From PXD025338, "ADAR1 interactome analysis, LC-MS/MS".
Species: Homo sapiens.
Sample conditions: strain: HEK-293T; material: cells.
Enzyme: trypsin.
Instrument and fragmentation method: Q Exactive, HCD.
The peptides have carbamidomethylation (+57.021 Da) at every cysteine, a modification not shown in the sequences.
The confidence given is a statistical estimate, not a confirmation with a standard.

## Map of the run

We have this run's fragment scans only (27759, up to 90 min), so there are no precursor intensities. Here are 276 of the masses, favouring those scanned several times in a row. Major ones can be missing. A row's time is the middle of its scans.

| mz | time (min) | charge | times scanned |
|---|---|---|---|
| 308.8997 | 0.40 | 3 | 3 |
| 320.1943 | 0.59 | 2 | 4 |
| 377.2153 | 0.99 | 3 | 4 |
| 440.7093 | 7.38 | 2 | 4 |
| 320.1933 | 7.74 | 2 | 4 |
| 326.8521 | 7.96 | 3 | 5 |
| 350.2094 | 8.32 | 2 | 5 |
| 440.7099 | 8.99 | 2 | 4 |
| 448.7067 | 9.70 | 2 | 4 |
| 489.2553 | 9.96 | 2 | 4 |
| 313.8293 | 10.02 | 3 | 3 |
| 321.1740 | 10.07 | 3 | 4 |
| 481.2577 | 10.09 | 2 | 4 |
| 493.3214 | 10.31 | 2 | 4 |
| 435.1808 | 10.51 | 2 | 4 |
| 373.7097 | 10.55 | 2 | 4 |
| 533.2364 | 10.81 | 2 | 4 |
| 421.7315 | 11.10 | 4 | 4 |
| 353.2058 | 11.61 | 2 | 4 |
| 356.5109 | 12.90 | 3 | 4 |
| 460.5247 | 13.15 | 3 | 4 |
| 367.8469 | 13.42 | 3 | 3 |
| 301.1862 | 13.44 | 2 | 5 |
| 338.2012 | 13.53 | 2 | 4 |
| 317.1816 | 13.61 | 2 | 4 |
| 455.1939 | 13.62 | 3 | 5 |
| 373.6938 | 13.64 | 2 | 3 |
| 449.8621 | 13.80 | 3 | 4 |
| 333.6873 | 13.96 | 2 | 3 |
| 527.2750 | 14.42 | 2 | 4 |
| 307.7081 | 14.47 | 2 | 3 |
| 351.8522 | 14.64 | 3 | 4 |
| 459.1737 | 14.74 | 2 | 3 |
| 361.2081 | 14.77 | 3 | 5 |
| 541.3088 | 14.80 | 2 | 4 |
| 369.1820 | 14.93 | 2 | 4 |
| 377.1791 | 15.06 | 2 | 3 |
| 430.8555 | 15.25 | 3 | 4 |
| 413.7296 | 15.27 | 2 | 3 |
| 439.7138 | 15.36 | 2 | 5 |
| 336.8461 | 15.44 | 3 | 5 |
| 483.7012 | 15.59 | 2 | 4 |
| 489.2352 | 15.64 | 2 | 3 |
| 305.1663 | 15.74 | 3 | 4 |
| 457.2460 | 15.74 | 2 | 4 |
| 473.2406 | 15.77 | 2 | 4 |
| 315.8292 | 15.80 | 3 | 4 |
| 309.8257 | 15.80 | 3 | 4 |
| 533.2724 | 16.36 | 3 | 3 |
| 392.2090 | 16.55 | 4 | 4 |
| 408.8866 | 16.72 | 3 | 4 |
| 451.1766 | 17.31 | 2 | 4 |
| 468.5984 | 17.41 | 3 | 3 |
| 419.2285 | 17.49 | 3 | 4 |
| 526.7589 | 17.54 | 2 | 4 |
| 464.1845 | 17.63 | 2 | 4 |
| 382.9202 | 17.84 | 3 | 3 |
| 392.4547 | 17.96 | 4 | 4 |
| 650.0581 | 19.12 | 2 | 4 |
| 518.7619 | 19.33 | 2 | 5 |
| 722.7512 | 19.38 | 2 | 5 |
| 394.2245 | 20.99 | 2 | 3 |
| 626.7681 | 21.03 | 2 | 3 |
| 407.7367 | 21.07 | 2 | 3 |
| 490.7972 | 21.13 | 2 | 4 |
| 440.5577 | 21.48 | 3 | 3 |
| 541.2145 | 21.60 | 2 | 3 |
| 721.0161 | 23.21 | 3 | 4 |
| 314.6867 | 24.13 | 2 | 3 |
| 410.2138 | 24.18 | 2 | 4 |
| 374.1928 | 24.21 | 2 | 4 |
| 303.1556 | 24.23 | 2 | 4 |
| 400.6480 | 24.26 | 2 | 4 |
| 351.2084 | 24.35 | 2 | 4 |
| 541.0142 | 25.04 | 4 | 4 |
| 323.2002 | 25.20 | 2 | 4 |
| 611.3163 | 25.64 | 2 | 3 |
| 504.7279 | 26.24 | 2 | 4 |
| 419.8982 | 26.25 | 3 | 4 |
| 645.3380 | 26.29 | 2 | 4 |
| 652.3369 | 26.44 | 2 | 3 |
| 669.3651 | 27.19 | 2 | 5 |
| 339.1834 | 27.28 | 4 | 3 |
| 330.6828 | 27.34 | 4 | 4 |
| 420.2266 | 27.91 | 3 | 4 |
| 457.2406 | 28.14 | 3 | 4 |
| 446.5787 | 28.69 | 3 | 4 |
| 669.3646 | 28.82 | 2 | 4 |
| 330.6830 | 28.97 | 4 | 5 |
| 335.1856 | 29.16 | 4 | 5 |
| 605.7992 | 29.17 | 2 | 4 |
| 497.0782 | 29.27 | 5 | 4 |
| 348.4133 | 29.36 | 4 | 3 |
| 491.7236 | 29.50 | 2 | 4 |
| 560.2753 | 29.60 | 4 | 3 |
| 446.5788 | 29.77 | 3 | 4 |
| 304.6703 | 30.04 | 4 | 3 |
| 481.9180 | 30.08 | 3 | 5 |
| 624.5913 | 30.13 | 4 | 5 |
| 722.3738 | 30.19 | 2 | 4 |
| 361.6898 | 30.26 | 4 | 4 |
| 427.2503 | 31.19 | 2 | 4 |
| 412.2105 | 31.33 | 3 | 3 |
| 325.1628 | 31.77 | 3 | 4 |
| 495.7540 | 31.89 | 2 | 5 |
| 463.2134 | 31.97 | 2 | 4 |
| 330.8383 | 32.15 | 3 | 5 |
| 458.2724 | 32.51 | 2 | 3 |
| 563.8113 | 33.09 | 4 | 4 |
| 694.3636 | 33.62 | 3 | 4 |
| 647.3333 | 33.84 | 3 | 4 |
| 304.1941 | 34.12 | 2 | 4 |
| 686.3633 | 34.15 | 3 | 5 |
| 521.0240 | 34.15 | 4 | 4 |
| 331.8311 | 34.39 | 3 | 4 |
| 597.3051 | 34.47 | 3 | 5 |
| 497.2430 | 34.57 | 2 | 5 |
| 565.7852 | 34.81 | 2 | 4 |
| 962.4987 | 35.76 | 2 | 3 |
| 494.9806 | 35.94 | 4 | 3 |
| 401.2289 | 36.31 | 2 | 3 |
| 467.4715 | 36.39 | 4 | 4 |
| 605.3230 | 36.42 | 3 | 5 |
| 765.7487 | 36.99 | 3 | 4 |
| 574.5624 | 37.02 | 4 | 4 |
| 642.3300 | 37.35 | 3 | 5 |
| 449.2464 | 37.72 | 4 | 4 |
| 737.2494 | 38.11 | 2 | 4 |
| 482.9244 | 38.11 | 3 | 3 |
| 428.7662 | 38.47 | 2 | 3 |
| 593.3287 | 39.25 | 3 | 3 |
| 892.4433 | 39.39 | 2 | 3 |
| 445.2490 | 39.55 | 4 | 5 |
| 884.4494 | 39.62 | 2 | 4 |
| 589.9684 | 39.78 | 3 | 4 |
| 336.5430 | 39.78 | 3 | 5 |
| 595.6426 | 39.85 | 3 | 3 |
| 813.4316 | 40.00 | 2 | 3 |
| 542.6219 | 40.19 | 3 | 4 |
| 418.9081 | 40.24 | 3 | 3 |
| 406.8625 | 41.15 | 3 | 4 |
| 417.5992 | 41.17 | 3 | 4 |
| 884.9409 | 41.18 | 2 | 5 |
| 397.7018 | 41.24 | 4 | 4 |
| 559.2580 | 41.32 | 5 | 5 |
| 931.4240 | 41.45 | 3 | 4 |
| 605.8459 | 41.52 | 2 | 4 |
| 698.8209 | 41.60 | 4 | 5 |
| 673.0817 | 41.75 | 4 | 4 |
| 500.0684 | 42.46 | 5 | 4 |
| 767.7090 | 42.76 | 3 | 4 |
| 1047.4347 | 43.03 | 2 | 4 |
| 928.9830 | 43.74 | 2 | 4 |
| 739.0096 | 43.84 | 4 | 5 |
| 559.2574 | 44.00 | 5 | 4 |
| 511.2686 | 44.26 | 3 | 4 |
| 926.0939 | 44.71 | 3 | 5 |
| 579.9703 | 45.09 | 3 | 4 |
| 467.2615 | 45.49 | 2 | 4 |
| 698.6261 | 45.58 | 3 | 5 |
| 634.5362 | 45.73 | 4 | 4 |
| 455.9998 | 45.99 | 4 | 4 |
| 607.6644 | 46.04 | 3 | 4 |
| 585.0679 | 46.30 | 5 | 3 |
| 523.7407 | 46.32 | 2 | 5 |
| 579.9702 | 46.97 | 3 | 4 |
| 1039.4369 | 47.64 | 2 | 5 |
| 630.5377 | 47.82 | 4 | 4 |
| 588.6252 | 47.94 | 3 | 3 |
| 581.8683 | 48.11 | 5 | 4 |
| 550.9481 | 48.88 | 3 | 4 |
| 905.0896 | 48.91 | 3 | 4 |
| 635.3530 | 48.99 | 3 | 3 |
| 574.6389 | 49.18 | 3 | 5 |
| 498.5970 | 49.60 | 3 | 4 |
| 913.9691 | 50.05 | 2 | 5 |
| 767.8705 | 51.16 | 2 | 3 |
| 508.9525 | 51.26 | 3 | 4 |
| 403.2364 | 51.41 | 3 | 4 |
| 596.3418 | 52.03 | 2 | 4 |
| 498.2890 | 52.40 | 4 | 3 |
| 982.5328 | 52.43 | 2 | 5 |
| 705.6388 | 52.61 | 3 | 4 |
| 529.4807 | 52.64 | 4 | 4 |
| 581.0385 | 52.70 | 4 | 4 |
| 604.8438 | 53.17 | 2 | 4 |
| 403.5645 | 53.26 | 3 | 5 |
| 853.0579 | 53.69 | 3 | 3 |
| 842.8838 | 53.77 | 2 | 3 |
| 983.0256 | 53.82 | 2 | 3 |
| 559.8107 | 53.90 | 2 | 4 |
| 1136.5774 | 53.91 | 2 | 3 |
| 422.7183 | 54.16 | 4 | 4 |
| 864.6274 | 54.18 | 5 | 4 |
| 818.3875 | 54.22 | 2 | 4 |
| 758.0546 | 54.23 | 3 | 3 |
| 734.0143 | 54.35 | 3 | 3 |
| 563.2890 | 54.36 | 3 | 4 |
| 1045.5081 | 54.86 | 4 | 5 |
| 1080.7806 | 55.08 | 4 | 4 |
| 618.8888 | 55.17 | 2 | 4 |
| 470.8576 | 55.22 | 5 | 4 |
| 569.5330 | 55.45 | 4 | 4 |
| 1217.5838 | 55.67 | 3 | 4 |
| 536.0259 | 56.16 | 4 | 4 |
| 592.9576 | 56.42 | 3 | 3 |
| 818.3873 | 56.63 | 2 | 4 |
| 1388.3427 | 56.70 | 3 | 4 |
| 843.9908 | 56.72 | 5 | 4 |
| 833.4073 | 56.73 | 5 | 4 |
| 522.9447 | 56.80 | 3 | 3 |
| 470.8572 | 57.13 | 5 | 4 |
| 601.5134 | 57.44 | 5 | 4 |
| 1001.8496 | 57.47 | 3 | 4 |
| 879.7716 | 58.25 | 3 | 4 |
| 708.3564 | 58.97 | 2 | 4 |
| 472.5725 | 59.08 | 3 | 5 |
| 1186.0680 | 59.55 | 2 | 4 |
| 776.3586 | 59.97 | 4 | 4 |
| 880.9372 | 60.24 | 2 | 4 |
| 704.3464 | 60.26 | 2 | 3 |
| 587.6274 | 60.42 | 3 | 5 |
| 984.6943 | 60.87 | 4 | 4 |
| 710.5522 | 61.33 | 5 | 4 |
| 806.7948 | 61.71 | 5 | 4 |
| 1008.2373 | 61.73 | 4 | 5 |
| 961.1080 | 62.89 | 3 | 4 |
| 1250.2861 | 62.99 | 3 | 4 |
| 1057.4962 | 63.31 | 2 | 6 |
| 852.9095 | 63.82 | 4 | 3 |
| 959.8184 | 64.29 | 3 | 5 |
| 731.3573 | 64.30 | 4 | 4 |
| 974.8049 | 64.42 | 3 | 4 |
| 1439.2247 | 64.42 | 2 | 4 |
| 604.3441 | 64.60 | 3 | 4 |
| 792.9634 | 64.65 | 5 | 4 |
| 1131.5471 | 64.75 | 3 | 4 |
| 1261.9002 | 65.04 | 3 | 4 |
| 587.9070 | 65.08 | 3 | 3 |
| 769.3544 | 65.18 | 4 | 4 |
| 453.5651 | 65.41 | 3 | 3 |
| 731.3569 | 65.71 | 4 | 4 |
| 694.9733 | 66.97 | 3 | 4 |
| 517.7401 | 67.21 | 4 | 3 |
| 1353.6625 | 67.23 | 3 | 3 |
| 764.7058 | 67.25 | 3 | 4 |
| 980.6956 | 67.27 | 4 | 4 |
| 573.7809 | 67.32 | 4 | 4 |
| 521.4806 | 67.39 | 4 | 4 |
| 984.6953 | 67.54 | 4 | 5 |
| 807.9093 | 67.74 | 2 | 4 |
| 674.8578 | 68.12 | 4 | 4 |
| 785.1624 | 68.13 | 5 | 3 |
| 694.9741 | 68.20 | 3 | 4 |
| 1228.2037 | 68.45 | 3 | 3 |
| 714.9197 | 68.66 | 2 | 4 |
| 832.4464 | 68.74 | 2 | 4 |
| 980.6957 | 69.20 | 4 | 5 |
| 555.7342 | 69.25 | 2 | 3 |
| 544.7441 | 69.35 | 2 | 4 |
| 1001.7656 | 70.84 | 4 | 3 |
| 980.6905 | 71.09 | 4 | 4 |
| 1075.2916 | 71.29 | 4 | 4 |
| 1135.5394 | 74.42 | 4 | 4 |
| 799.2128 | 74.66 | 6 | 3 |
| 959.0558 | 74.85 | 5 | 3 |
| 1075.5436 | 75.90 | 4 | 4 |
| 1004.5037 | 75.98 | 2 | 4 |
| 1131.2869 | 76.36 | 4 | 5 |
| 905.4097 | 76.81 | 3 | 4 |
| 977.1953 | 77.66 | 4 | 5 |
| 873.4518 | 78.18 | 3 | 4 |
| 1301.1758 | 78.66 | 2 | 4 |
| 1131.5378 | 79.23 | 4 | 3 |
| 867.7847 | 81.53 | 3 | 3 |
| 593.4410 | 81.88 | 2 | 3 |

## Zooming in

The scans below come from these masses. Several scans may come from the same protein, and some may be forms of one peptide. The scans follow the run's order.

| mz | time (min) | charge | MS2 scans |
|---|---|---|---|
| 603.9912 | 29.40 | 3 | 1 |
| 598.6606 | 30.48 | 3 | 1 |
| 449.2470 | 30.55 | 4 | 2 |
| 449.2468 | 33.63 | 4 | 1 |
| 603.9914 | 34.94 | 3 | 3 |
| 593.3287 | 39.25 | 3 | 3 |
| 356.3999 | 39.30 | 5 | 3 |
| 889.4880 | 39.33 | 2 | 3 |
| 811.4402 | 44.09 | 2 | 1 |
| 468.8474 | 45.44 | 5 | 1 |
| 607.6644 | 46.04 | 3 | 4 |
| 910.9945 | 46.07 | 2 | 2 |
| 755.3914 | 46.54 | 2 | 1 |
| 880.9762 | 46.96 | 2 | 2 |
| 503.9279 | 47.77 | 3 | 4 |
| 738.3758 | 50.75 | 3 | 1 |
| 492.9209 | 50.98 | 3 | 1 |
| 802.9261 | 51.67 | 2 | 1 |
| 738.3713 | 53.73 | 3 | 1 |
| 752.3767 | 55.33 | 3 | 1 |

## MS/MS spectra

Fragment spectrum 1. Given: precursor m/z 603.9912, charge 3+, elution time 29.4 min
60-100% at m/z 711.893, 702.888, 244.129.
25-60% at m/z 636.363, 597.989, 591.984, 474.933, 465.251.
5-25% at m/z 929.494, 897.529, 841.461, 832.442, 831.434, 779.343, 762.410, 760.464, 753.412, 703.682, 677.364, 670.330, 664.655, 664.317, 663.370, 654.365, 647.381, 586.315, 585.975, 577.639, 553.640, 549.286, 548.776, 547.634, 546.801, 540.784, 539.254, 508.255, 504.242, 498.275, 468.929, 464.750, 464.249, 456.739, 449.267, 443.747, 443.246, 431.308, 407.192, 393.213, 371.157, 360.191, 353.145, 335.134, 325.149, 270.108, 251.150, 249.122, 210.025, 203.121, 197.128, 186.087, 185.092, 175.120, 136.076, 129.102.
Candidate sequences:
1. QGTTPPIW[+31.9898]HLTDKKR | 90%
Annotation:
  175.120 y1
  431.308 y3
  647.381 y5
  760.464 y6
  897.529 y7
  449.267 y7^2
  663.370 y10^2
  711.893 y11^2
  762.410 y12^2
  841.461 y14^2
  186.087 b2
  549.286 y8-18^2
  654.365 y10-18^2
  702.888 y11-18^2
  753.412 y12-18^2
  832.442 y14-18^2
  270.108 b3-17
  371.157 b4-17
  677.364 b7-18
  597.989 precursor-18^3

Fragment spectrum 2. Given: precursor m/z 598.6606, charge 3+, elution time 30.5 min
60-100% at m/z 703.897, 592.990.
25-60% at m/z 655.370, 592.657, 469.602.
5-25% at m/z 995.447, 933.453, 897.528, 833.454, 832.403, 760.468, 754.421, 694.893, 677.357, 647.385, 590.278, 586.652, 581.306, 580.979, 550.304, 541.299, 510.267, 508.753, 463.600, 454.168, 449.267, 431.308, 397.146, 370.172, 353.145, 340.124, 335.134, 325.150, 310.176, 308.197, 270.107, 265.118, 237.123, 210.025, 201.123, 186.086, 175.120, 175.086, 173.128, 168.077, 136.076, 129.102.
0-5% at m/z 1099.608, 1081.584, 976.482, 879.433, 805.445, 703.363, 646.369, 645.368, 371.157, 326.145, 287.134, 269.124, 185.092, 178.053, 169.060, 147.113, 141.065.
Against scan 1, the neutral mass is about 15.99 Da lighter. Shared peaks include that scan's b2, y1, y3, y5, y6, y7 and y7^2. Moved by the same mass, divided by the ion's charge: scan 1's y10^2 to 655.370, y11^2 to 703.897, y12^2 to 754.421, y14^2 to 833.454.
Candidate sequences:
1. QGTTPPIW[+15.9949]HLTDKKR | 90%
Annotation:
  175.120 y1
  431.308 y3
  647.385 y5
  760.468 y6
  897.528 y7
  449.267 y7^2
  1099.608 y8
  550.304 y8^2
  655.370 y10^2
  703.897 y11^2
  754.421 y12^2
  833.454 y14^2
  186.086 b2
  287.134 b3
  1081.584 y8-18
  541.299 y8-18^2
  646.369 y10-18^2
  694.893 y11-18^2
  168.077 b2-18
  169.060 b2-17
  269.124 b3-18
  270.107 b3-17
  370.172 b4-18
  371.157 b4-17
  677.357 b7-18
  879.433 b8-18
  508.753 b9-18^2
  592.657 precursor-18^3
  592.990 precursor-17^3
  308.197 internal PPI
  510.267 internal PPIW[+15.9949]

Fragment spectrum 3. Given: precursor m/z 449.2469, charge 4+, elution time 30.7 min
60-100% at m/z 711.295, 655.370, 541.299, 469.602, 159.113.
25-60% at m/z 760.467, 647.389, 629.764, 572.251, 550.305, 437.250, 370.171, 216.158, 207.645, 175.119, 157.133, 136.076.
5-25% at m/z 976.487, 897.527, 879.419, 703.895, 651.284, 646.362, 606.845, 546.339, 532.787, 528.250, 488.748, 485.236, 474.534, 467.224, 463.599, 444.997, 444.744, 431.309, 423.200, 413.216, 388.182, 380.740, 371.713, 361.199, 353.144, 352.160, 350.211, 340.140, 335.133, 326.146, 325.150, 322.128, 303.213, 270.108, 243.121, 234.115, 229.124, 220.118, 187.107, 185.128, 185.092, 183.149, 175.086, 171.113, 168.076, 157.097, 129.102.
The same neutral mass as scan 2, in a different charge state and at about the same time. Recurring here: that scan's y1, y3, y5, y6, y7, y8^2, y10^2 and y11^2.
Candidate sequences:
1. QGTTPPIW[+15.9949]HLTDKKR | 85%
Annotation:
  175.119 y1
  303.213 y2
  431.309 y3
  216.158 y3^2
  546.339 y4
  647.389 y5
  760.467 y6
  380.740 y6^2
  897.527 y7
  550.305 y8^2
  606.845 y9^2
  655.370 y10^2
  437.250 y10^3
  703.895 y11^2
  469.602 y11^3
  388.182 b4
  485.236 b5
  207.645 y3-17^2
  541.299 y8-18^2
  646.362 y10-18^2
  168.076 b2-18
  270.108 b3-17
  370.171 b4-18
  467.224 b5-18
  444.744 precursor-18^4
  340.140 internal W[+15.9949]H
  413.216 internal PIW[+15.9949]
  444.997 precursor-18^4 13C

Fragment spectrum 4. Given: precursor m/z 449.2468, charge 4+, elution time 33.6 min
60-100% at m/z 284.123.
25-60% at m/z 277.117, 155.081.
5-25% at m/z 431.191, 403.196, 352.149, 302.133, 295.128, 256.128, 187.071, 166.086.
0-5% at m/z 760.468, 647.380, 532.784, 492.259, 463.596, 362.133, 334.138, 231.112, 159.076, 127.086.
Candidate sequences:
1. QGTTPPIW[+15.9949]HLTDKKR | 20%
2. QGTTPPIWH[+15.9949]LTDKKR | 10%
Annotation (top candidate):
  647.380 y5
  760.468 y6

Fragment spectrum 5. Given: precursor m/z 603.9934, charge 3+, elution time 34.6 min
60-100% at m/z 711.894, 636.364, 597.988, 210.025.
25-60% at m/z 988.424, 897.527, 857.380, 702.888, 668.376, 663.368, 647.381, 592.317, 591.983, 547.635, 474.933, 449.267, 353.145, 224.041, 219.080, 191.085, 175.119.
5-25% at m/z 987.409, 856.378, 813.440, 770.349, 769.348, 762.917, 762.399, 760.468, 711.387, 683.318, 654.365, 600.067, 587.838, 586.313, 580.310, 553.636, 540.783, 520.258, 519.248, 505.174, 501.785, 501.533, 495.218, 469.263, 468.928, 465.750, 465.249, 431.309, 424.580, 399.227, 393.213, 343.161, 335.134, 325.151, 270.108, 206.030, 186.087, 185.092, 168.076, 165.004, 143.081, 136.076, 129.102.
The same precursor as scan 1, but 5 min later. Recurring here: scan 1's y1, y3, y5, y6, y7, y7^2, y10^2 and y11^2.
Candidate sequences:
1. QGTTPPIW[+31.9898]HLTDKKR | 85%
Annotation:
  175.119 y1
  431.309 y3
  647.381 y5
  760.468 y6
  897.527 y7
  449.267 y7^2
  663.368 y10^2
  711.894 y11^2
  186.087 b2
  654.365 y10-18^2
  702.888 y11-18^2
  168.076 b2-18
  270.108 b3-17
  597.988 precursor-18^3

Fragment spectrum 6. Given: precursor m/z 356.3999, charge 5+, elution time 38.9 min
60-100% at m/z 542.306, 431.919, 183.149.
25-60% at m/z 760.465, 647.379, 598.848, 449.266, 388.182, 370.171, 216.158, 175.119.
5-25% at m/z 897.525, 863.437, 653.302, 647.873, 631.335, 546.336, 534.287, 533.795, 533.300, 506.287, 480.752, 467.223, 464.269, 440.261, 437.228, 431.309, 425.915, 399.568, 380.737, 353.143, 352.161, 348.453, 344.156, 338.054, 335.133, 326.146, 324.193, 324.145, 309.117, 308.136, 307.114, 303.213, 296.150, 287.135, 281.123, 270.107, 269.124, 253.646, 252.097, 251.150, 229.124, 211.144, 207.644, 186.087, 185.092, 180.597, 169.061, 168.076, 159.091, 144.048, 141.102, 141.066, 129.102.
Against scan 3, this peptide measures about 16.00 Da lighter. Shared peaks include scan 3's y2, y3, y3^2, y4, y5, y6, y6^2 and y7. Moved by the same mass, divided by the ion's charge: that scan's y8^2 to 542.306, y9^2 to 598.848, y10^3 to 431.919, y11^3 to 464.269.
Candidate sequences:
1. QGTTPPIWHLTDKKR | 99%
Annotation:
  175.119 y1
  303.213 y2
  431.309 y3
  216.158 y3^2
  546.336 y4
  647.379 y5
  324.193 y5^2
  760.465 y6
  380.737 y6^2
  897.525 y7
  449.266 y7^2
  542.306 y8^2
  598.848 y9^2
  399.568 y9^3
  431.919 y10^3
  464.269 y11^3
  186.087 b2
  287.135 b3
  388.182 b4
  207.644 y3-17^2
  440.261 y7-18^2
  533.300 y8-18^2
  533.795 y8-17^2
  168.076 b2-18
  169.061 b2-17
  269.124 b3-18
  270.107 b3-17
  370.171 b4-18
  467.223 b5-18
  863.437 b8-18
  183.149 internal PI-28
  211.144 internal PI
  251.150 internal HL
  296.150 internal WH-28
  324.145 internal WH
  437.228 internal IWH
  631.335 internal PPIWH
  159.091 Imm-W

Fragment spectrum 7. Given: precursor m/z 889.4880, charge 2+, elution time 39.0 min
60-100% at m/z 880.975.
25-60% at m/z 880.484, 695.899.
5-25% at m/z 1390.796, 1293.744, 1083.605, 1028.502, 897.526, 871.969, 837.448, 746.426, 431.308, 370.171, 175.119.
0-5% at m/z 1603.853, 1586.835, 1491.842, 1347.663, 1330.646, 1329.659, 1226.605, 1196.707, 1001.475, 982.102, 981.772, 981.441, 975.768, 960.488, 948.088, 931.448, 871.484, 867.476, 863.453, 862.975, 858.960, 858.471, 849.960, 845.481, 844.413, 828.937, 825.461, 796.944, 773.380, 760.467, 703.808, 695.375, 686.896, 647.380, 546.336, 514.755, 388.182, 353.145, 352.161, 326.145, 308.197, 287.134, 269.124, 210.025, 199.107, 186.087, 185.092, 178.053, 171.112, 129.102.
The same neutral mass as scan 6, in a different charge state and at about the same time. Recurring here: that scan's b3, b4, y1, y3, y4, y5, y6 and y7.
Candidate sequences:
1. QGTTPPIWHLTDKKR | 99%
Annotation:
  175.119 y1
  431.308 y3
  546.336 y4
  647.380 y5
  760.467 y6
  897.526 y7
  1083.605 y8
  1293.744 y10
  1390.796 y11
  695.899 y11^2
  1491.842 y12
  746.426 y12^2
  796.944 y13^2
  825.461 y14^2
  186.087 b2
  287.134 b3
  388.182 b4
  695.375 b7
  1347.663 b12
  1603.853 b14
  686.896 y11-18^2
  269.124 b3-18
  370.171 b4-18
  1001.475 b9-17
  1329.659 b12-18
  1330.646 b12-17
  1586.835 b14-17
  880.484 precursor-18^2
  880.975 precursor-17^2
  171.112 internal TP-28
  199.107 internal TP
  308.197 internal PPI

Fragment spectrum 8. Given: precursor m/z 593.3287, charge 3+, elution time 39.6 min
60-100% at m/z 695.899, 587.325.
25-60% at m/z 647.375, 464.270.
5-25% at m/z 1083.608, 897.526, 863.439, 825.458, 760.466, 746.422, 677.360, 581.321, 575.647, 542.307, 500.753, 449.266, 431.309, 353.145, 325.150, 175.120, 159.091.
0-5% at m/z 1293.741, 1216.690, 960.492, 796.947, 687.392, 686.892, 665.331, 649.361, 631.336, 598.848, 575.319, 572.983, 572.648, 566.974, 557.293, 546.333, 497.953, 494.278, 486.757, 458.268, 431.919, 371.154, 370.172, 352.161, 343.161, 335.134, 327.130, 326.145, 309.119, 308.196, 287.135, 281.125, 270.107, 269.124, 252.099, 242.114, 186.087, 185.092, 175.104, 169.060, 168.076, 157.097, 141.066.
Same neutral mass as scan 6, at another charge. The peaks in common include that scan's y3, y4, y5, y6, y7, y7^2, y8^2 and y9^2.
Candidate sequences:
1. QGTTPPIWHLTDKKR | 99%
Annotation:
  175.120 y1
  431.309 y3
  546.333 y4
  647.375 y5
  760.466 y6
  897.526 y7
  449.266 y7^2
  1083.608 y8
  542.307 y8^2
  598.848 y9^2
  1293.741 y10
  695.899 y11^2
  746.422 y12^2
  497.953 y12^3
  796.947 y13^2
  825.458 y14^2
  186.087 b2
  287.135 b3
  686.892 y11-18^2
  687.392 y11-17^2
  168.076 b2-18
  169.060 b2-17
  269.124 b3-18
  270.107 b3-17
  370.172 b4-18
  371.154 b4-17
  677.360 b7-18
  863.439 b8-18
  500.753 b9-18^2
  557.293 b10-18^2
  665.331 b12-18^2
  587.325 precursor-18^3
  308.196 internal PPI
  494.278 internal PPIW
  631.336 internal PPIWH
  159.091 Imm-W

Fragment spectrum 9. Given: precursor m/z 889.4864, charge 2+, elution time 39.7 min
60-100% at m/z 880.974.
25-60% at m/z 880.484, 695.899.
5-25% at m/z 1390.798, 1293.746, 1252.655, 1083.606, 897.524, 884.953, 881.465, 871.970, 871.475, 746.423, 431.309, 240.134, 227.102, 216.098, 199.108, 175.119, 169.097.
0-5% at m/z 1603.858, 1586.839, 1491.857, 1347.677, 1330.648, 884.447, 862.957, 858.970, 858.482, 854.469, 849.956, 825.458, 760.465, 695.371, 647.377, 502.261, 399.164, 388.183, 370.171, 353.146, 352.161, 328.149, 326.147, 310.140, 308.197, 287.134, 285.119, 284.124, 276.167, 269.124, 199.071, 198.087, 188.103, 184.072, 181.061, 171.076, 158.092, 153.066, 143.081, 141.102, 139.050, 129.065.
Same precursor as scan 7. Shared peaks include scan 7's y7, y8, y10, y11, y11^2, y12, y12^2 and y14^2.
Candidate sequences:
1. QGTTPPIWHLTDKKR | 99%
Annotation:
  175.119 y1
  431.309 y3
  647.377 y5
  760.465 y6
  897.524 y7
  1083.606 y8
  1293.746 y10
  1390.798 y11
  695.899 y11^2
  1491.857 y12
  746.423 y12^2
  825.458 y14^2
  287.134 b3
  388.183 b4
  695.371 b7
  1347.677 b12
  1603.858 b14
  269.124 b3-18
  370.171 b4-18
  1330.648 b12-17
  1586.839 b14-17
  158.092 a2
  880.484 precursor-18^2
  880.974 precursor-17^2
  199.108 internal TP
  308.197 internal PPI

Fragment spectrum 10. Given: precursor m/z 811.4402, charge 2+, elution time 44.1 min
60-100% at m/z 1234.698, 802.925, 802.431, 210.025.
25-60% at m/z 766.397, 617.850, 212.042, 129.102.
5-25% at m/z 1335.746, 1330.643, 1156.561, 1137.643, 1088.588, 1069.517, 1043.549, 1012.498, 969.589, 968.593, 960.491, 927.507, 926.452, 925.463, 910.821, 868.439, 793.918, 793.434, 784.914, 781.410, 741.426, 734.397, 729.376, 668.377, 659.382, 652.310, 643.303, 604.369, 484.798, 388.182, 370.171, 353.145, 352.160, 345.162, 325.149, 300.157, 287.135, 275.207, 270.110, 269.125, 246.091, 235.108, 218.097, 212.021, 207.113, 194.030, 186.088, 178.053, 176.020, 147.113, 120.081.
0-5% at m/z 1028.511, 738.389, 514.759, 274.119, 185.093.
Against scan 9, this peptide measures about 156.09 Da lighter. The peaks in common include scan 9's b3 and b4. Moved by the same mass: scan 9's y6 to 604.369 (y5 here), y7 to 741.426 (y6 here), y8 to 927.507 (y7 here), y10 to 1137.643 (y9 here), y11 to 1234.698 (y10 here).
Candidate sequences:
1. QGTTPPIWHLTDKK | 99%
Annotation:
  147.113 y1
  275.207 y2
  604.369 y5
  741.426 y6
  927.507 y7
  1137.643 y9
  1234.698 y10
  617.850 y10^2
  1335.746 y11
  668.377 y11^2
  186.088 b2
  287.135 b3
  388.182 b4
  738.389 b13^2
  129.102 y1-18
  269.125 b3-18
  270.110 b3-17
  370.171 b4-18
  1330.643 b12-17
  729.376 b13-18^2
  802.431 precursor-18^2
  802.925 precursor-17^2
  300.157 internal TTP

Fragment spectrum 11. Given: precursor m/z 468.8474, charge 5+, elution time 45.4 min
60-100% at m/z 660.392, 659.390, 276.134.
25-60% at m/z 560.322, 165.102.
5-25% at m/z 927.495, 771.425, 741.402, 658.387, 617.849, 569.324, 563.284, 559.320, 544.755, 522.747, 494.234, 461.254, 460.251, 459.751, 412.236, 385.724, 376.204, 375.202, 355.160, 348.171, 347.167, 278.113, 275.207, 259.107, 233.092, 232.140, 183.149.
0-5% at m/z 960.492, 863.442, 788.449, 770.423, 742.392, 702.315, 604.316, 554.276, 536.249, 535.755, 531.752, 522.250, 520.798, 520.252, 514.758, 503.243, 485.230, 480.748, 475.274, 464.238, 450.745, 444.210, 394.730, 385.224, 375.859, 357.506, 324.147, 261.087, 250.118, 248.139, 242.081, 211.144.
Candidate sequences:
1. QGDVYRQGTTPPIWHLTDKK | 90%
Annotation:
  275.207 y2
  520.798 y8^2
  569.324 y9^2
  617.849 y10^2
  412.236 y10^3
  503.243 b9^2
  560.322 y9-18^2
  702.315 b6-17
  494.234 b9-18^2
  544.755 b10-18^2

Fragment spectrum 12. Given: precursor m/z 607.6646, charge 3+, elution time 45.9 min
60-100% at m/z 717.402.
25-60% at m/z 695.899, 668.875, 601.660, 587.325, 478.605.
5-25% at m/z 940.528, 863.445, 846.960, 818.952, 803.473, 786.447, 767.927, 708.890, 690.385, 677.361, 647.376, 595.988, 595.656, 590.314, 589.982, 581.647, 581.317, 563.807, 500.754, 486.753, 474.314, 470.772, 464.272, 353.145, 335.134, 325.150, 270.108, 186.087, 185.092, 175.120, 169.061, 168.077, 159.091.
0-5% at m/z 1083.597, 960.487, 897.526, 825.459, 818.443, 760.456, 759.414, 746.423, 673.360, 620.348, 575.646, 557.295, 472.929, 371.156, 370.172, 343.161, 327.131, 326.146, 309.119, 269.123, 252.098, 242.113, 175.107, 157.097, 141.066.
Candidate sequences:
1. QGTTPPIWHLTDKK[+43.0058]R | 45%
2. QGTTPPIWHLTDK[+43.0058]KR | 45%
Annotation (top candidate):
  175.120 y1
  474.314 y3
  690.385 y5
  803.473 y6
  940.528 y7
  470.772 y7^2
  563.807 y8^2
  620.348 y9^2
  668.875 y10^2
  717.402 y11^2
  767.927 y12^2
  818.443 y13^2
  846.960 y14^2
  186.087 b2
  673.360 y5-17
  786.447 y6-17
  708.890 y11-17^2
  759.414 y12-17^2
  168.077 b2-18
  169.061 b2-17
  269.123 b3-18
  270.108 b3-17
  370.172 b4-18
  371.156 b4-17
  677.361 b7-18
  863.445 b8-18
  500.754 b9-18^2
  557.295 b10-18^2
  601.660 precursor-18^3
  159.091 Imm-W

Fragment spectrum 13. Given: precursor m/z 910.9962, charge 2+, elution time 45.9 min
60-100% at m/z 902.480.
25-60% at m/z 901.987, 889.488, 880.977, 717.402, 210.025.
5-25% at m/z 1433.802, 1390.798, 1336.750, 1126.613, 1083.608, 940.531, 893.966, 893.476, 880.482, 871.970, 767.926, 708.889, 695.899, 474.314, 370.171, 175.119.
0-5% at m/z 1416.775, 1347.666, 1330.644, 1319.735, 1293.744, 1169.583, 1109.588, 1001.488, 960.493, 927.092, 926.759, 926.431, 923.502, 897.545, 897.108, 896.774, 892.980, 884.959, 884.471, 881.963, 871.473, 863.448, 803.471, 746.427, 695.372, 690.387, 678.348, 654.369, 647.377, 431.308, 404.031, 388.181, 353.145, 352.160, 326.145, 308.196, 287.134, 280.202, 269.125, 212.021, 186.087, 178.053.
Relative to scan 8, the neutral mass is about 43.01 Da heavier. The peaks in common include that scan's b2, b3 and y1. Moved by the same mass: scan 8's y3 to 474.314, y5 to 690.387, y6 to 803.471, y7 to 940.531, y8 to 1126.613.
Candidate sequences:
1. QGTTPPIWHLTDK[+43.0058]KR | 55%
2. QGTTPPIWHLTDKK[+43.0058]R | 35%
Annotation (top candidate):
  175.119 y1
  474.314 y3
  690.387 y5
  803.471 y6
  940.531 y7
  1126.613 y8
  1336.750 y10
  1433.802 y11
  717.402 y11^2
  767.926 y12^2
  186.087 b2
  287.134 b3
  388.181 b4
  695.372 b7
  1347.666 b12
  923.502 y7-17
  1109.588 y8-17
  1416.775 y11-17
  708.889 y11-17^2
  269.125 b3-18
  370.171 b4-18
  678.348 b7-17
  1001.488 b9-17
  1330.644 b12-17
  901.987 precursor-18^2
  902.480 precursor-17^2
  308.196 internal PPI

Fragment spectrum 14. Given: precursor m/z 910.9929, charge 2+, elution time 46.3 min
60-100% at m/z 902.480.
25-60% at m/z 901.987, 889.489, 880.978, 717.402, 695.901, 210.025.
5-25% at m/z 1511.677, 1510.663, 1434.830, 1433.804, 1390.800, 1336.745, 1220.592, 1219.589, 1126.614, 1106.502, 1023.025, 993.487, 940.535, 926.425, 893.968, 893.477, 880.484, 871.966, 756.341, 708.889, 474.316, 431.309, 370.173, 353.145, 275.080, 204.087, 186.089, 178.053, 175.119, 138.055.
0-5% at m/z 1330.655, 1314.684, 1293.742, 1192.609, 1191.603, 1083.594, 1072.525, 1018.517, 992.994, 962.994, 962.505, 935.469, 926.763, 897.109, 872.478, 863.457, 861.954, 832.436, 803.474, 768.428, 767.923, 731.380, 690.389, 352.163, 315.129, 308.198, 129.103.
Relative to scan 8, this peptide measures about 43.01 Da heavier. The peaks in common include scan 8's b2 and y1. Moved by the same mass: scan 8's y3 to 474.316, y5 to 690.389, y6 to 803.474, y7 to 940.535, y8 to 1126.614.
Candidate sequences:
1. QGTTPPIWHLTDK[+43.0058]KR | 50%
2. QGTTPPIWHLTDKK[+43.0058]R | 35%
Annotation (top candidate):
  175.119 y1
  474.316 y3
  690.389 y5
  803.474 y6
  940.535 y7
  1126.614 y8
  1336.745 y10
  1433.804 y11
  717.402 y11^2
  767.923 y12^2
  186.089 b2
  1018.517 b9
  708.889 y11-17^2
  370.173 b4-18
  1330.655 b12-17
  901.987 precursor-18^2
  902.480 precursor-17^2
  308.198 internal PPI
  768.428 y12^2 13C

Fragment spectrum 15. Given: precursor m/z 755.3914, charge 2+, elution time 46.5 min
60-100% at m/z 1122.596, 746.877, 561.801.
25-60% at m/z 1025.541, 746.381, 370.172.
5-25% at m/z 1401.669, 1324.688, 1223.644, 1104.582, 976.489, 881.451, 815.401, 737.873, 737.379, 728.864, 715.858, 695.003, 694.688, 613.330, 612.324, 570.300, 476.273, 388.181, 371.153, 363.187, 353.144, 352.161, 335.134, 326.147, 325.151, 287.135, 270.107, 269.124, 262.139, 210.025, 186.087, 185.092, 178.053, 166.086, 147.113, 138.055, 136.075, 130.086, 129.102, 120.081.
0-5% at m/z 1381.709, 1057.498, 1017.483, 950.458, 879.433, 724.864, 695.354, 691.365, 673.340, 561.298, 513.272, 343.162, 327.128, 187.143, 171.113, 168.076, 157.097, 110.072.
Relative to scan 3, the neutral mass is about 284.19 Da lighter. The peaks in common include that scan's b4. Moved by the same mass, divided by the ion's charge: that scan's y6 to 476.273 (y4 here), y7 to 613.330 (y5 here), y10^2 to 513.272 (y8^2 here), y11^2 to 561.801 (y9^2 here).
Candidate sequences:
1. QGTTPPIW[+15.9949]HLTDK | 75%
Annotation:
  147.113 y1
  262.139 y2
  363.187 y3
  476.273 y4
  613.330 y5
  815.401 y6
  1025.541 y8
  513.272 y8^2
  1122.596 y9
  561.801 y9^2
  1223.644 y10
  612.324 y10^2
  1324.688 y11
  1381.709 y12
  691.365 y12^2
  186.087 b2
  287.135 b3
  388.181 b4
  129.102 y1-18
  130.086 y1-17
  1104.582 y9-18
  168.076 b2-18
  269.124 b3-18
  270.107 b3-17
  370.172 b4-18
  371.153 b4-17
  879.433 b8-18
  1017.483 b9-17
  746.381 precursor-18^2
  746.877 precursor-17^2
  110.072 Imm-H

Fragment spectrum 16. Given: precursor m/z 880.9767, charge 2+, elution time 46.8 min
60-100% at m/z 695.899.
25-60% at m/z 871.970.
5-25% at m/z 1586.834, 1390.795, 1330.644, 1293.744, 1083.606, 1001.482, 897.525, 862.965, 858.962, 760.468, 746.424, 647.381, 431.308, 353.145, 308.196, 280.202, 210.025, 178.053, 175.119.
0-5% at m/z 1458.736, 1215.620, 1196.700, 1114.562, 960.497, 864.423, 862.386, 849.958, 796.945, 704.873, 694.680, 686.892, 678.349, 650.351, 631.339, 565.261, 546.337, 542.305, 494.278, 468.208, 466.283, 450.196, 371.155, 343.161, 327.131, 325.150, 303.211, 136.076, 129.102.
Relative to scan 9, the neutral mass is about 17.02 Da lighter. Shared peaks include scan 9's y5, y6, y7, y8, y10, y11, y11^2 and y12^2. Shifted by that mass: that scan's b4 to 371.155, b7 to 678.349, b12 to 1330.644, b14 to 1586.834.
Candidate sequences:
1. [-17.0265]-QGTTPPIWHLTDKKR | 99%
Annotation:
  175.119 y1
  303.211 y2
  431.308 y3
  546.337 y4
  647.381 y5
  760.468 y6
  897.525 y7
  1083.606 y8
  542.305 y8^2
  1196.700 y9
  1293.744 y10
  1390.795 y11
  695.899 y11^2
  746.424 y12^2
  796.945 y13^2
  371.155 b4
  468.208 b5
  565.261 b6
  678.349 b7
  864.423 b8
  1001.482 b9
  1114.562 b10
  1215.620 b11
  1330.644 b12
  1458.736 b13
  1586.834 b14
  686.892 y11-18^2
  353.145 b4-18
  450.196 b5-18
  343.161 a4
  650.351 a7
  871.970 precursor-18^2
  308.196 internal PPI
  494.278 internal PPIW

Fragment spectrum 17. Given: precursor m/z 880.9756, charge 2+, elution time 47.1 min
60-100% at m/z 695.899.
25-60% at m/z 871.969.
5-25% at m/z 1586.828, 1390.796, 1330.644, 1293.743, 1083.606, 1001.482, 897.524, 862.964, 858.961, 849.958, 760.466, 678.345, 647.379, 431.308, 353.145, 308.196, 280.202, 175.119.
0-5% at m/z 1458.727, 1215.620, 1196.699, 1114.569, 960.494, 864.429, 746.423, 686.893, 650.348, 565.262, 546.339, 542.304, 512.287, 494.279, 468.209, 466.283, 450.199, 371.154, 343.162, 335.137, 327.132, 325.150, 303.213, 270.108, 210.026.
Same precursor as scan 16 and at about the same time. The peaks in common include scan 16's y7, y8, y8^2, y9, y10, y11, y11^2 and y12^2.
Candidate sequences:
1. [-17.0265]-QGTTPPIWHLTDKKR | 99%
Annotation:
  175.119 y1
  303.213 y2
  431.308 y3
  546.339 y4
  647.379 y5
  760.466 y6
  897.524 y7
  1083.606 y8
  542.304 y8^2
  1196.699 y9
  1293.743 y10
  1390.796 y11
  695.899 y11^2
  746.423 y12^2
  270.108 b3
  371.154 b4
  468.209 b5
  565.262 b6
  678.345 b7
  864.429 b8
  1001.482 b9
  1114.569 b10
  1215.620 b11
  1330.644 b12
  1458.727 b13
  1586.828 b14
  686.893 y11-18^2
  353.145 b4-18
  450.199 b5-18
  343.162 a4
  650.348 a7
  871.969 precursor-18^2
  308.196 internal PPI
  494.279 internal PPIW

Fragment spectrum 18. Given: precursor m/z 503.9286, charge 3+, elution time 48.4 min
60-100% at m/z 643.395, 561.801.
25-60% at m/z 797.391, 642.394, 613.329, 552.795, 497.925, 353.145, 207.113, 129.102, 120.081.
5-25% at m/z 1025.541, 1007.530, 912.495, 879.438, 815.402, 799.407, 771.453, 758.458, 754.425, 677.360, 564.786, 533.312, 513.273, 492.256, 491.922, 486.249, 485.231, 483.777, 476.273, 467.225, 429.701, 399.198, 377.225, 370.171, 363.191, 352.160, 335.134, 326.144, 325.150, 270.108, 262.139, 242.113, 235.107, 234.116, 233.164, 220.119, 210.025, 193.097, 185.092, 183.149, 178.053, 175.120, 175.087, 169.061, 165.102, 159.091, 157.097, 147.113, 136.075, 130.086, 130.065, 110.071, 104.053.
Compared with scan 3, the neutral mass is about 284.19 Da lighter. Recurring here: scan 3's b5. Shifted by that mass: that scan's y3 to 147.113 (y1 here), y4 to 262.139 (y2 here), y5 to 363.191 (y3 here), y6 to 476.273 (y4 here), y7 to 613.329 (y5 here).
Candidate sequences:
1. QGTTPPIW[+15.9949]HLTDK | 55%
2. QGTTPP[+15.9949]IWHLTDK | 15%
Annotation (top candidate):
  147.113 y1
  262.139 y2
  363.191 y3
  476.273 y4
  613.329 y5
  815.402 y6
  1025.541 y8
  513.273 y8^2
  561.801 y9^2
  485.231 b5
  129.102 y1-18
  130.086 y1-17
  797.391 y6-18
  399.198 y6-18^2
  1007.530 y8-18
  552.795 y9-18^2
  169.061 b2-17
  270.108 b3-17
  370.171 b4-18
  467.225 b5-18
  677.360 b7-18
  879.438 b8-18
  497.925 precursor-18^3
  110.071 Imm-H
  159.091 Imm-W

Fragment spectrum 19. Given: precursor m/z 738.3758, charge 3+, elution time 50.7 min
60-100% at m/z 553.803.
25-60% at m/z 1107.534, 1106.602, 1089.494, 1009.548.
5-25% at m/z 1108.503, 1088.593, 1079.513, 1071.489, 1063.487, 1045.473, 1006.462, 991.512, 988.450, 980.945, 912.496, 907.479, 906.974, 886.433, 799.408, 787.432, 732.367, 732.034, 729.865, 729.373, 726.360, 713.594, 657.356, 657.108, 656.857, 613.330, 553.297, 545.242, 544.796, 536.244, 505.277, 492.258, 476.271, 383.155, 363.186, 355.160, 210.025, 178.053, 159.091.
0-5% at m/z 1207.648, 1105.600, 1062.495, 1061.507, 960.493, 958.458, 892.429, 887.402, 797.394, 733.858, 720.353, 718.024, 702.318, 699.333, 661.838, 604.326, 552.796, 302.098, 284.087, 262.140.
Candidate sequences:
1. Q[+0.9840]GDVYRQGTTPPIWHLTDK | 75%
2. QGDVYRQGTTPPIWHLTDK via the M+1 peak | 15%
Annotation (top candidate):
  262.140 y2
  363.186 y3
  476.271 y4
  613.330 y5
  799.408 y6
  912.496 y7
  1009.548 y8
  505.277 y8^2
  1106.602 y9
  553.803 y9^2
  1207.648 y10
  604.326 y10^2
  906.974 y15^2
  302.098 b3
  1006.462 b9
  1088.593 y9-18
  544.796 y9-18^2
  284.087 b3-18
  383.155 b4-18
  702.318 b6-18
  887.402 b8-18
  988.450 b9-18
  1089.494 b10-18
  699.333 b13-17^2
  732.367 precursor-18^3
  159.091 Imm-W
  907.479 y15^2 13C

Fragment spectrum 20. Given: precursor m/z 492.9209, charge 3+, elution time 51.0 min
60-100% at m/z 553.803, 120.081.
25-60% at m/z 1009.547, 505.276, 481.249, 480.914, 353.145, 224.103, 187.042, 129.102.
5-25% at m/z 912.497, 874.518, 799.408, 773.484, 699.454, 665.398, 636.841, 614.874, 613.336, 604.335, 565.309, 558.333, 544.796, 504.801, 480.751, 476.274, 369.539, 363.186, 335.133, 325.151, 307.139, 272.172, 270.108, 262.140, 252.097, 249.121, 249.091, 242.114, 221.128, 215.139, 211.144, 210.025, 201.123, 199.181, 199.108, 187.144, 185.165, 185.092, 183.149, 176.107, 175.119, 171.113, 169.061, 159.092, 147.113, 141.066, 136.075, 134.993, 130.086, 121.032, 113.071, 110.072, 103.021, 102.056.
Relative to scan 17, the neutral mass is about 284.20 Da lighter. The peaks in common include scan 17's b3. Shifted by that mass: that scan's y3 to 147.113 (y1 here), y4 to 262.140 (y2 here), y5 to 363.186 (y3 here), y6 to 476.274 (y4 here), y7 to 613.336 (y5 here).
Candidate sequences:
1. [-17.0265]-QGTTPPIWHLTDK | 99%
Annotation:
  147.113 y1
  262.140 y2
  363.186 y3
  476.274 y4
  613.336 y5
  799.408 y6
  912.497 y7
  1009.547 y8
  505.276 y8^2
  553.803 y9^2
  169.061 b2
  270.108 b3
  129.102 y1-18
  130.086 y1-17
  544.796 y9-18^2
  252.097 b3-18
  353.145 b4-18
  141.066 a2
  242.114 a3
  171.113 internal TP-28
  183.149 internal PI-28
  187.144 internal LT-28
  199.108 internal TP
  211.144 internal PI
  215.139 internal LT
  110.072 Imm-H
  159.092 Imm-W

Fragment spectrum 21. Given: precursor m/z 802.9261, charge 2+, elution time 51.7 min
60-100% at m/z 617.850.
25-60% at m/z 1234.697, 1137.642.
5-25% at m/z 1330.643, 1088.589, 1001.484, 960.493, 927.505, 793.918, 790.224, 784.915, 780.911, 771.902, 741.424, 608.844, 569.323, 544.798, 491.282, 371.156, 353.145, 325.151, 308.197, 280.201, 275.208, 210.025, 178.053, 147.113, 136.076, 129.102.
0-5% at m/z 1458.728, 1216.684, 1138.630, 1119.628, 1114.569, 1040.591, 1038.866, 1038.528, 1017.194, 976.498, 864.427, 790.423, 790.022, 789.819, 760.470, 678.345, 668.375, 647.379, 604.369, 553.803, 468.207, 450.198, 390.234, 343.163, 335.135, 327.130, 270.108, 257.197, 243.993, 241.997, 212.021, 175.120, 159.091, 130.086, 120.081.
Compared with scan 10, this peptide measures about 17.03 Da lighter. Shared peaks include scan 10's y2, y5, y6, y7, y9, y10, y10^2 and y11^2. Shifted by that mass: that scan's b3 to 270.108, b4 to 371.156.
Candidate sequences:
1. [-17.0265]-QGTTPPIWHLTDKK | 99%
Annotation:
  147.113 y1
  275.208 y2
  390.234 y3
  491.282 y4
  604.369 y5
  741.424 y6
  927.505 y7
  1040.591 y8
  1137.642 y9
  569.323 y9^2
  1234.697 y10
  617.850 y10^2
  668.375 y11^2
  270.108 b3
  371.156 b4
  468.207 b5
  678.345 b7
  864.427 b8
  1001.484 b9
  1114.569 b10
  1330.643 b12
  1458.728 b13
  129.102 y1-18
  130.086 y1-17
  257.197 y2-18
  1119.628 y9-18
  1216.684 y10-18
  608.844 y10-18^2
  353.145 b4-18
  450.198 b5-18
  343.163 a4
  793.918 precursor-18^2
  308.197 internal PPI
  159.091 Imm-W

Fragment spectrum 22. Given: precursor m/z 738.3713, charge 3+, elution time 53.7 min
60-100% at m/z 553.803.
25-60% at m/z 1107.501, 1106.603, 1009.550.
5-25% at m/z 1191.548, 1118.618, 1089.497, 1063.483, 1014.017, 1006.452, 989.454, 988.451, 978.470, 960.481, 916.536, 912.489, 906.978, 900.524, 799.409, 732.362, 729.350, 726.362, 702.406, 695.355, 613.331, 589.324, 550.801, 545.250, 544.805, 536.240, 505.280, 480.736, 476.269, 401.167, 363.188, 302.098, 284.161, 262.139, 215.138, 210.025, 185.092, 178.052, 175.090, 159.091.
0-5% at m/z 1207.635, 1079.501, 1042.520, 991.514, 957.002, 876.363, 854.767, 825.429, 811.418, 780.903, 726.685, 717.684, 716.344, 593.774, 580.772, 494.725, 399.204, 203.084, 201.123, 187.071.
Compared with scan 20, the neutral mass is about 736.35 Da heavier. Shared peaks include that scan's y3, y4, y5, y6, y7, y8, y8^2 and y9^2. Moved by the same mass: scan 20's b3 to 1006.452 (b9 here).
Candidate sequences:
1. Q[+0.9840]GDVYRQGTTPPIWHLTDK | 98%
Annotation:
  262.139 y2
  363.188 y3
  476.269 y4
  613.331 y5
  799.409 y6
  912.489 y7
  1009.550 y8
  505.280 y8^2
  1106.603 y9
  553.803 y9^2
  1207.635 y10
  825.429 y14^2
  906.978 y15^2
  1014.017 y17^2
  1042.520 y18^2
  695.355 y18^3
  187.071 b2
  302.098 b3
  401.167 b4
  1006.452 b9
  1107.501 b10
  544.805 y9-18^2
  988.451 b9-18
  494.725 b9-18^2
  1089.497 b10-18
  545.250 b10-18^2
  593.774 b11-18^2
  732.362 precursor-18^3
  215.138 internal LT
  159.091 Imm-W

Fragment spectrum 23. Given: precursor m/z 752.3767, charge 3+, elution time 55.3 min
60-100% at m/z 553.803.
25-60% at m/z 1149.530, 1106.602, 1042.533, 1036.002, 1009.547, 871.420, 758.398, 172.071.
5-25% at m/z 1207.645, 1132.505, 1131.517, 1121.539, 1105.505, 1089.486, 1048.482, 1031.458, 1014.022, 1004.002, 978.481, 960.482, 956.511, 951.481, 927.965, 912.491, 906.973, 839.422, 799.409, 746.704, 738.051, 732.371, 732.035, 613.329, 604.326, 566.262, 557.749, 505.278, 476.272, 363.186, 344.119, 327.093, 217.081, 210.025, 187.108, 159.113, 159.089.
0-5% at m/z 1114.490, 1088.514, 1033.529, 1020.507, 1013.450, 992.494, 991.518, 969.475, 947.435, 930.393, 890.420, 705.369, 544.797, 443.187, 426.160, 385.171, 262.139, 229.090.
Compared with scan 22, this peptide measures about 42.02 Da heavier. Recurring here: that scan's y8, y8^2, y9, y9^2, y10, y15^2, y17^2 and y18^2. Moved by the same mass: scan 22's b2 to 229.090, b3 to 344.119, b4 to 443.187, b9 to 1048.482, b10 to 1149.530.
Candidate sequences:
1. [+43.0058]-QGDVYRQGTTPPIWHLTDK | 75%
Annotation:
  262.139 y2
  363.186 y3
  476.272 y4
  613.329 y5
  799.409 y6
  912.491 y7
  1009.547 y8
  505.278 y8^2
  1106.602 y9
  553.803 y9^2
  1207.645 y10
  604.326 y10^2
  906.973 y15^2
  956.511 y16^2
  1014.022 y17^2
  1042.533 y18^2
  172.071 b1
  229.090 b2
  344.119 b3
  443.187 b4
  890.420 b7
  947.435 b8
  1048.482 b9
  1149.530 b10
  544.797 y9-18^2
  1033.529 y18-18^2
  327.093 b3-17
  426.160 b4-17
  1031.458 b9-17
  1131.517 b10-18
  1132.505 b10-17
  566.262 b10-18^2
  1121.539 a10
  746.704 precursor-17^3
  217.081 internal TD
  159.089 Imm-W

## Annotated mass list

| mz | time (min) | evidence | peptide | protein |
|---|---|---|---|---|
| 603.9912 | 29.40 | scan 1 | QGTTPPIW[+31.9898]HLTDKKR | ADAR |
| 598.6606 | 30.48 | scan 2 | QGTTPPIW[+15.9949]HLTDKKR | ADAR |
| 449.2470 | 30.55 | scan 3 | QGTTPPIW[+15.9949]HLTDKKR | ADAR |
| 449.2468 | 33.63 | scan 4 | QGTTPPIW[+15.9949]HLTDKKR (only a guess) | ADAR, if the peptide is right |
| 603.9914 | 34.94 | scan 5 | QGTTPPIW[+31.9898]HLTDKKR | ADAR |
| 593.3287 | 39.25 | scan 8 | QGTTPPIWHLTDKKR | ADAR |
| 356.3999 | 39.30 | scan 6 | QGTTPPIWHLTDKKR | ADAR |
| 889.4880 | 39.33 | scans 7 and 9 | QGTTPPIWHLTDKKR | ADAR |
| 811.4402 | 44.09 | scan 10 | QGTTPPIWHLTDKK | ADAR |
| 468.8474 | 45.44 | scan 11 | QGDVYRQGTTPPIWHLTDKK | ADAR |
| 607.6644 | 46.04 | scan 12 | QGTTPPIWHLTDKK[+43.0058]R (site uncertain) | ADAR |
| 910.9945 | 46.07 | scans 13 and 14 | QGTTPPIWHLTDK[+43.0058]KR (site uncertain) | ADAR |
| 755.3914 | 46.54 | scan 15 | QGTTPPIW[+15.9949]HLTDK (uncertain) | ADAR, if the peptide is right |
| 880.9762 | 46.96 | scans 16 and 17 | [-17.0265]-QGTTPPIWHLTDKKR | ADAR |
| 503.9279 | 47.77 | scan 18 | QGTTPPIW[+15.9949]HLTDK (uncertain) | ADAR, if the peptide is right |
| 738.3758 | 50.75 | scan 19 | Q[+0.9840]GDVYRQGTTPPIWHLTDK (uncertain) | ADAR |
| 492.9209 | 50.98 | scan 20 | [-17.0265]-QGTTPPIWHLTDK | ADAR |
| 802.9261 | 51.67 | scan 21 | [-17.0265]-QGTTPPIWHLTDKK | ADAR |
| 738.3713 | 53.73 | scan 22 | Q[+0.9840]GDVYRQGTTPPIWHLTDK | ADAR |
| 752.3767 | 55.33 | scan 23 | [+43.0058]-QGDVYRQGTTPPIWHLTDK (uncertain) | ADAR, if the peptide is right |

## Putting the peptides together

- Scans 1, 2, 3, 5, 6, 7, 8, 9, 10, 11, 12, 13, 14, 16, 17, 19, 20, 21 and 22: 5 peptides of Double-stranded RNA-specific adenosine deaminase (ADAR, P55265). These scans cover residues 340-360 of its 1226 residues. Scans 4, 15, 18 and 23 may belong here too.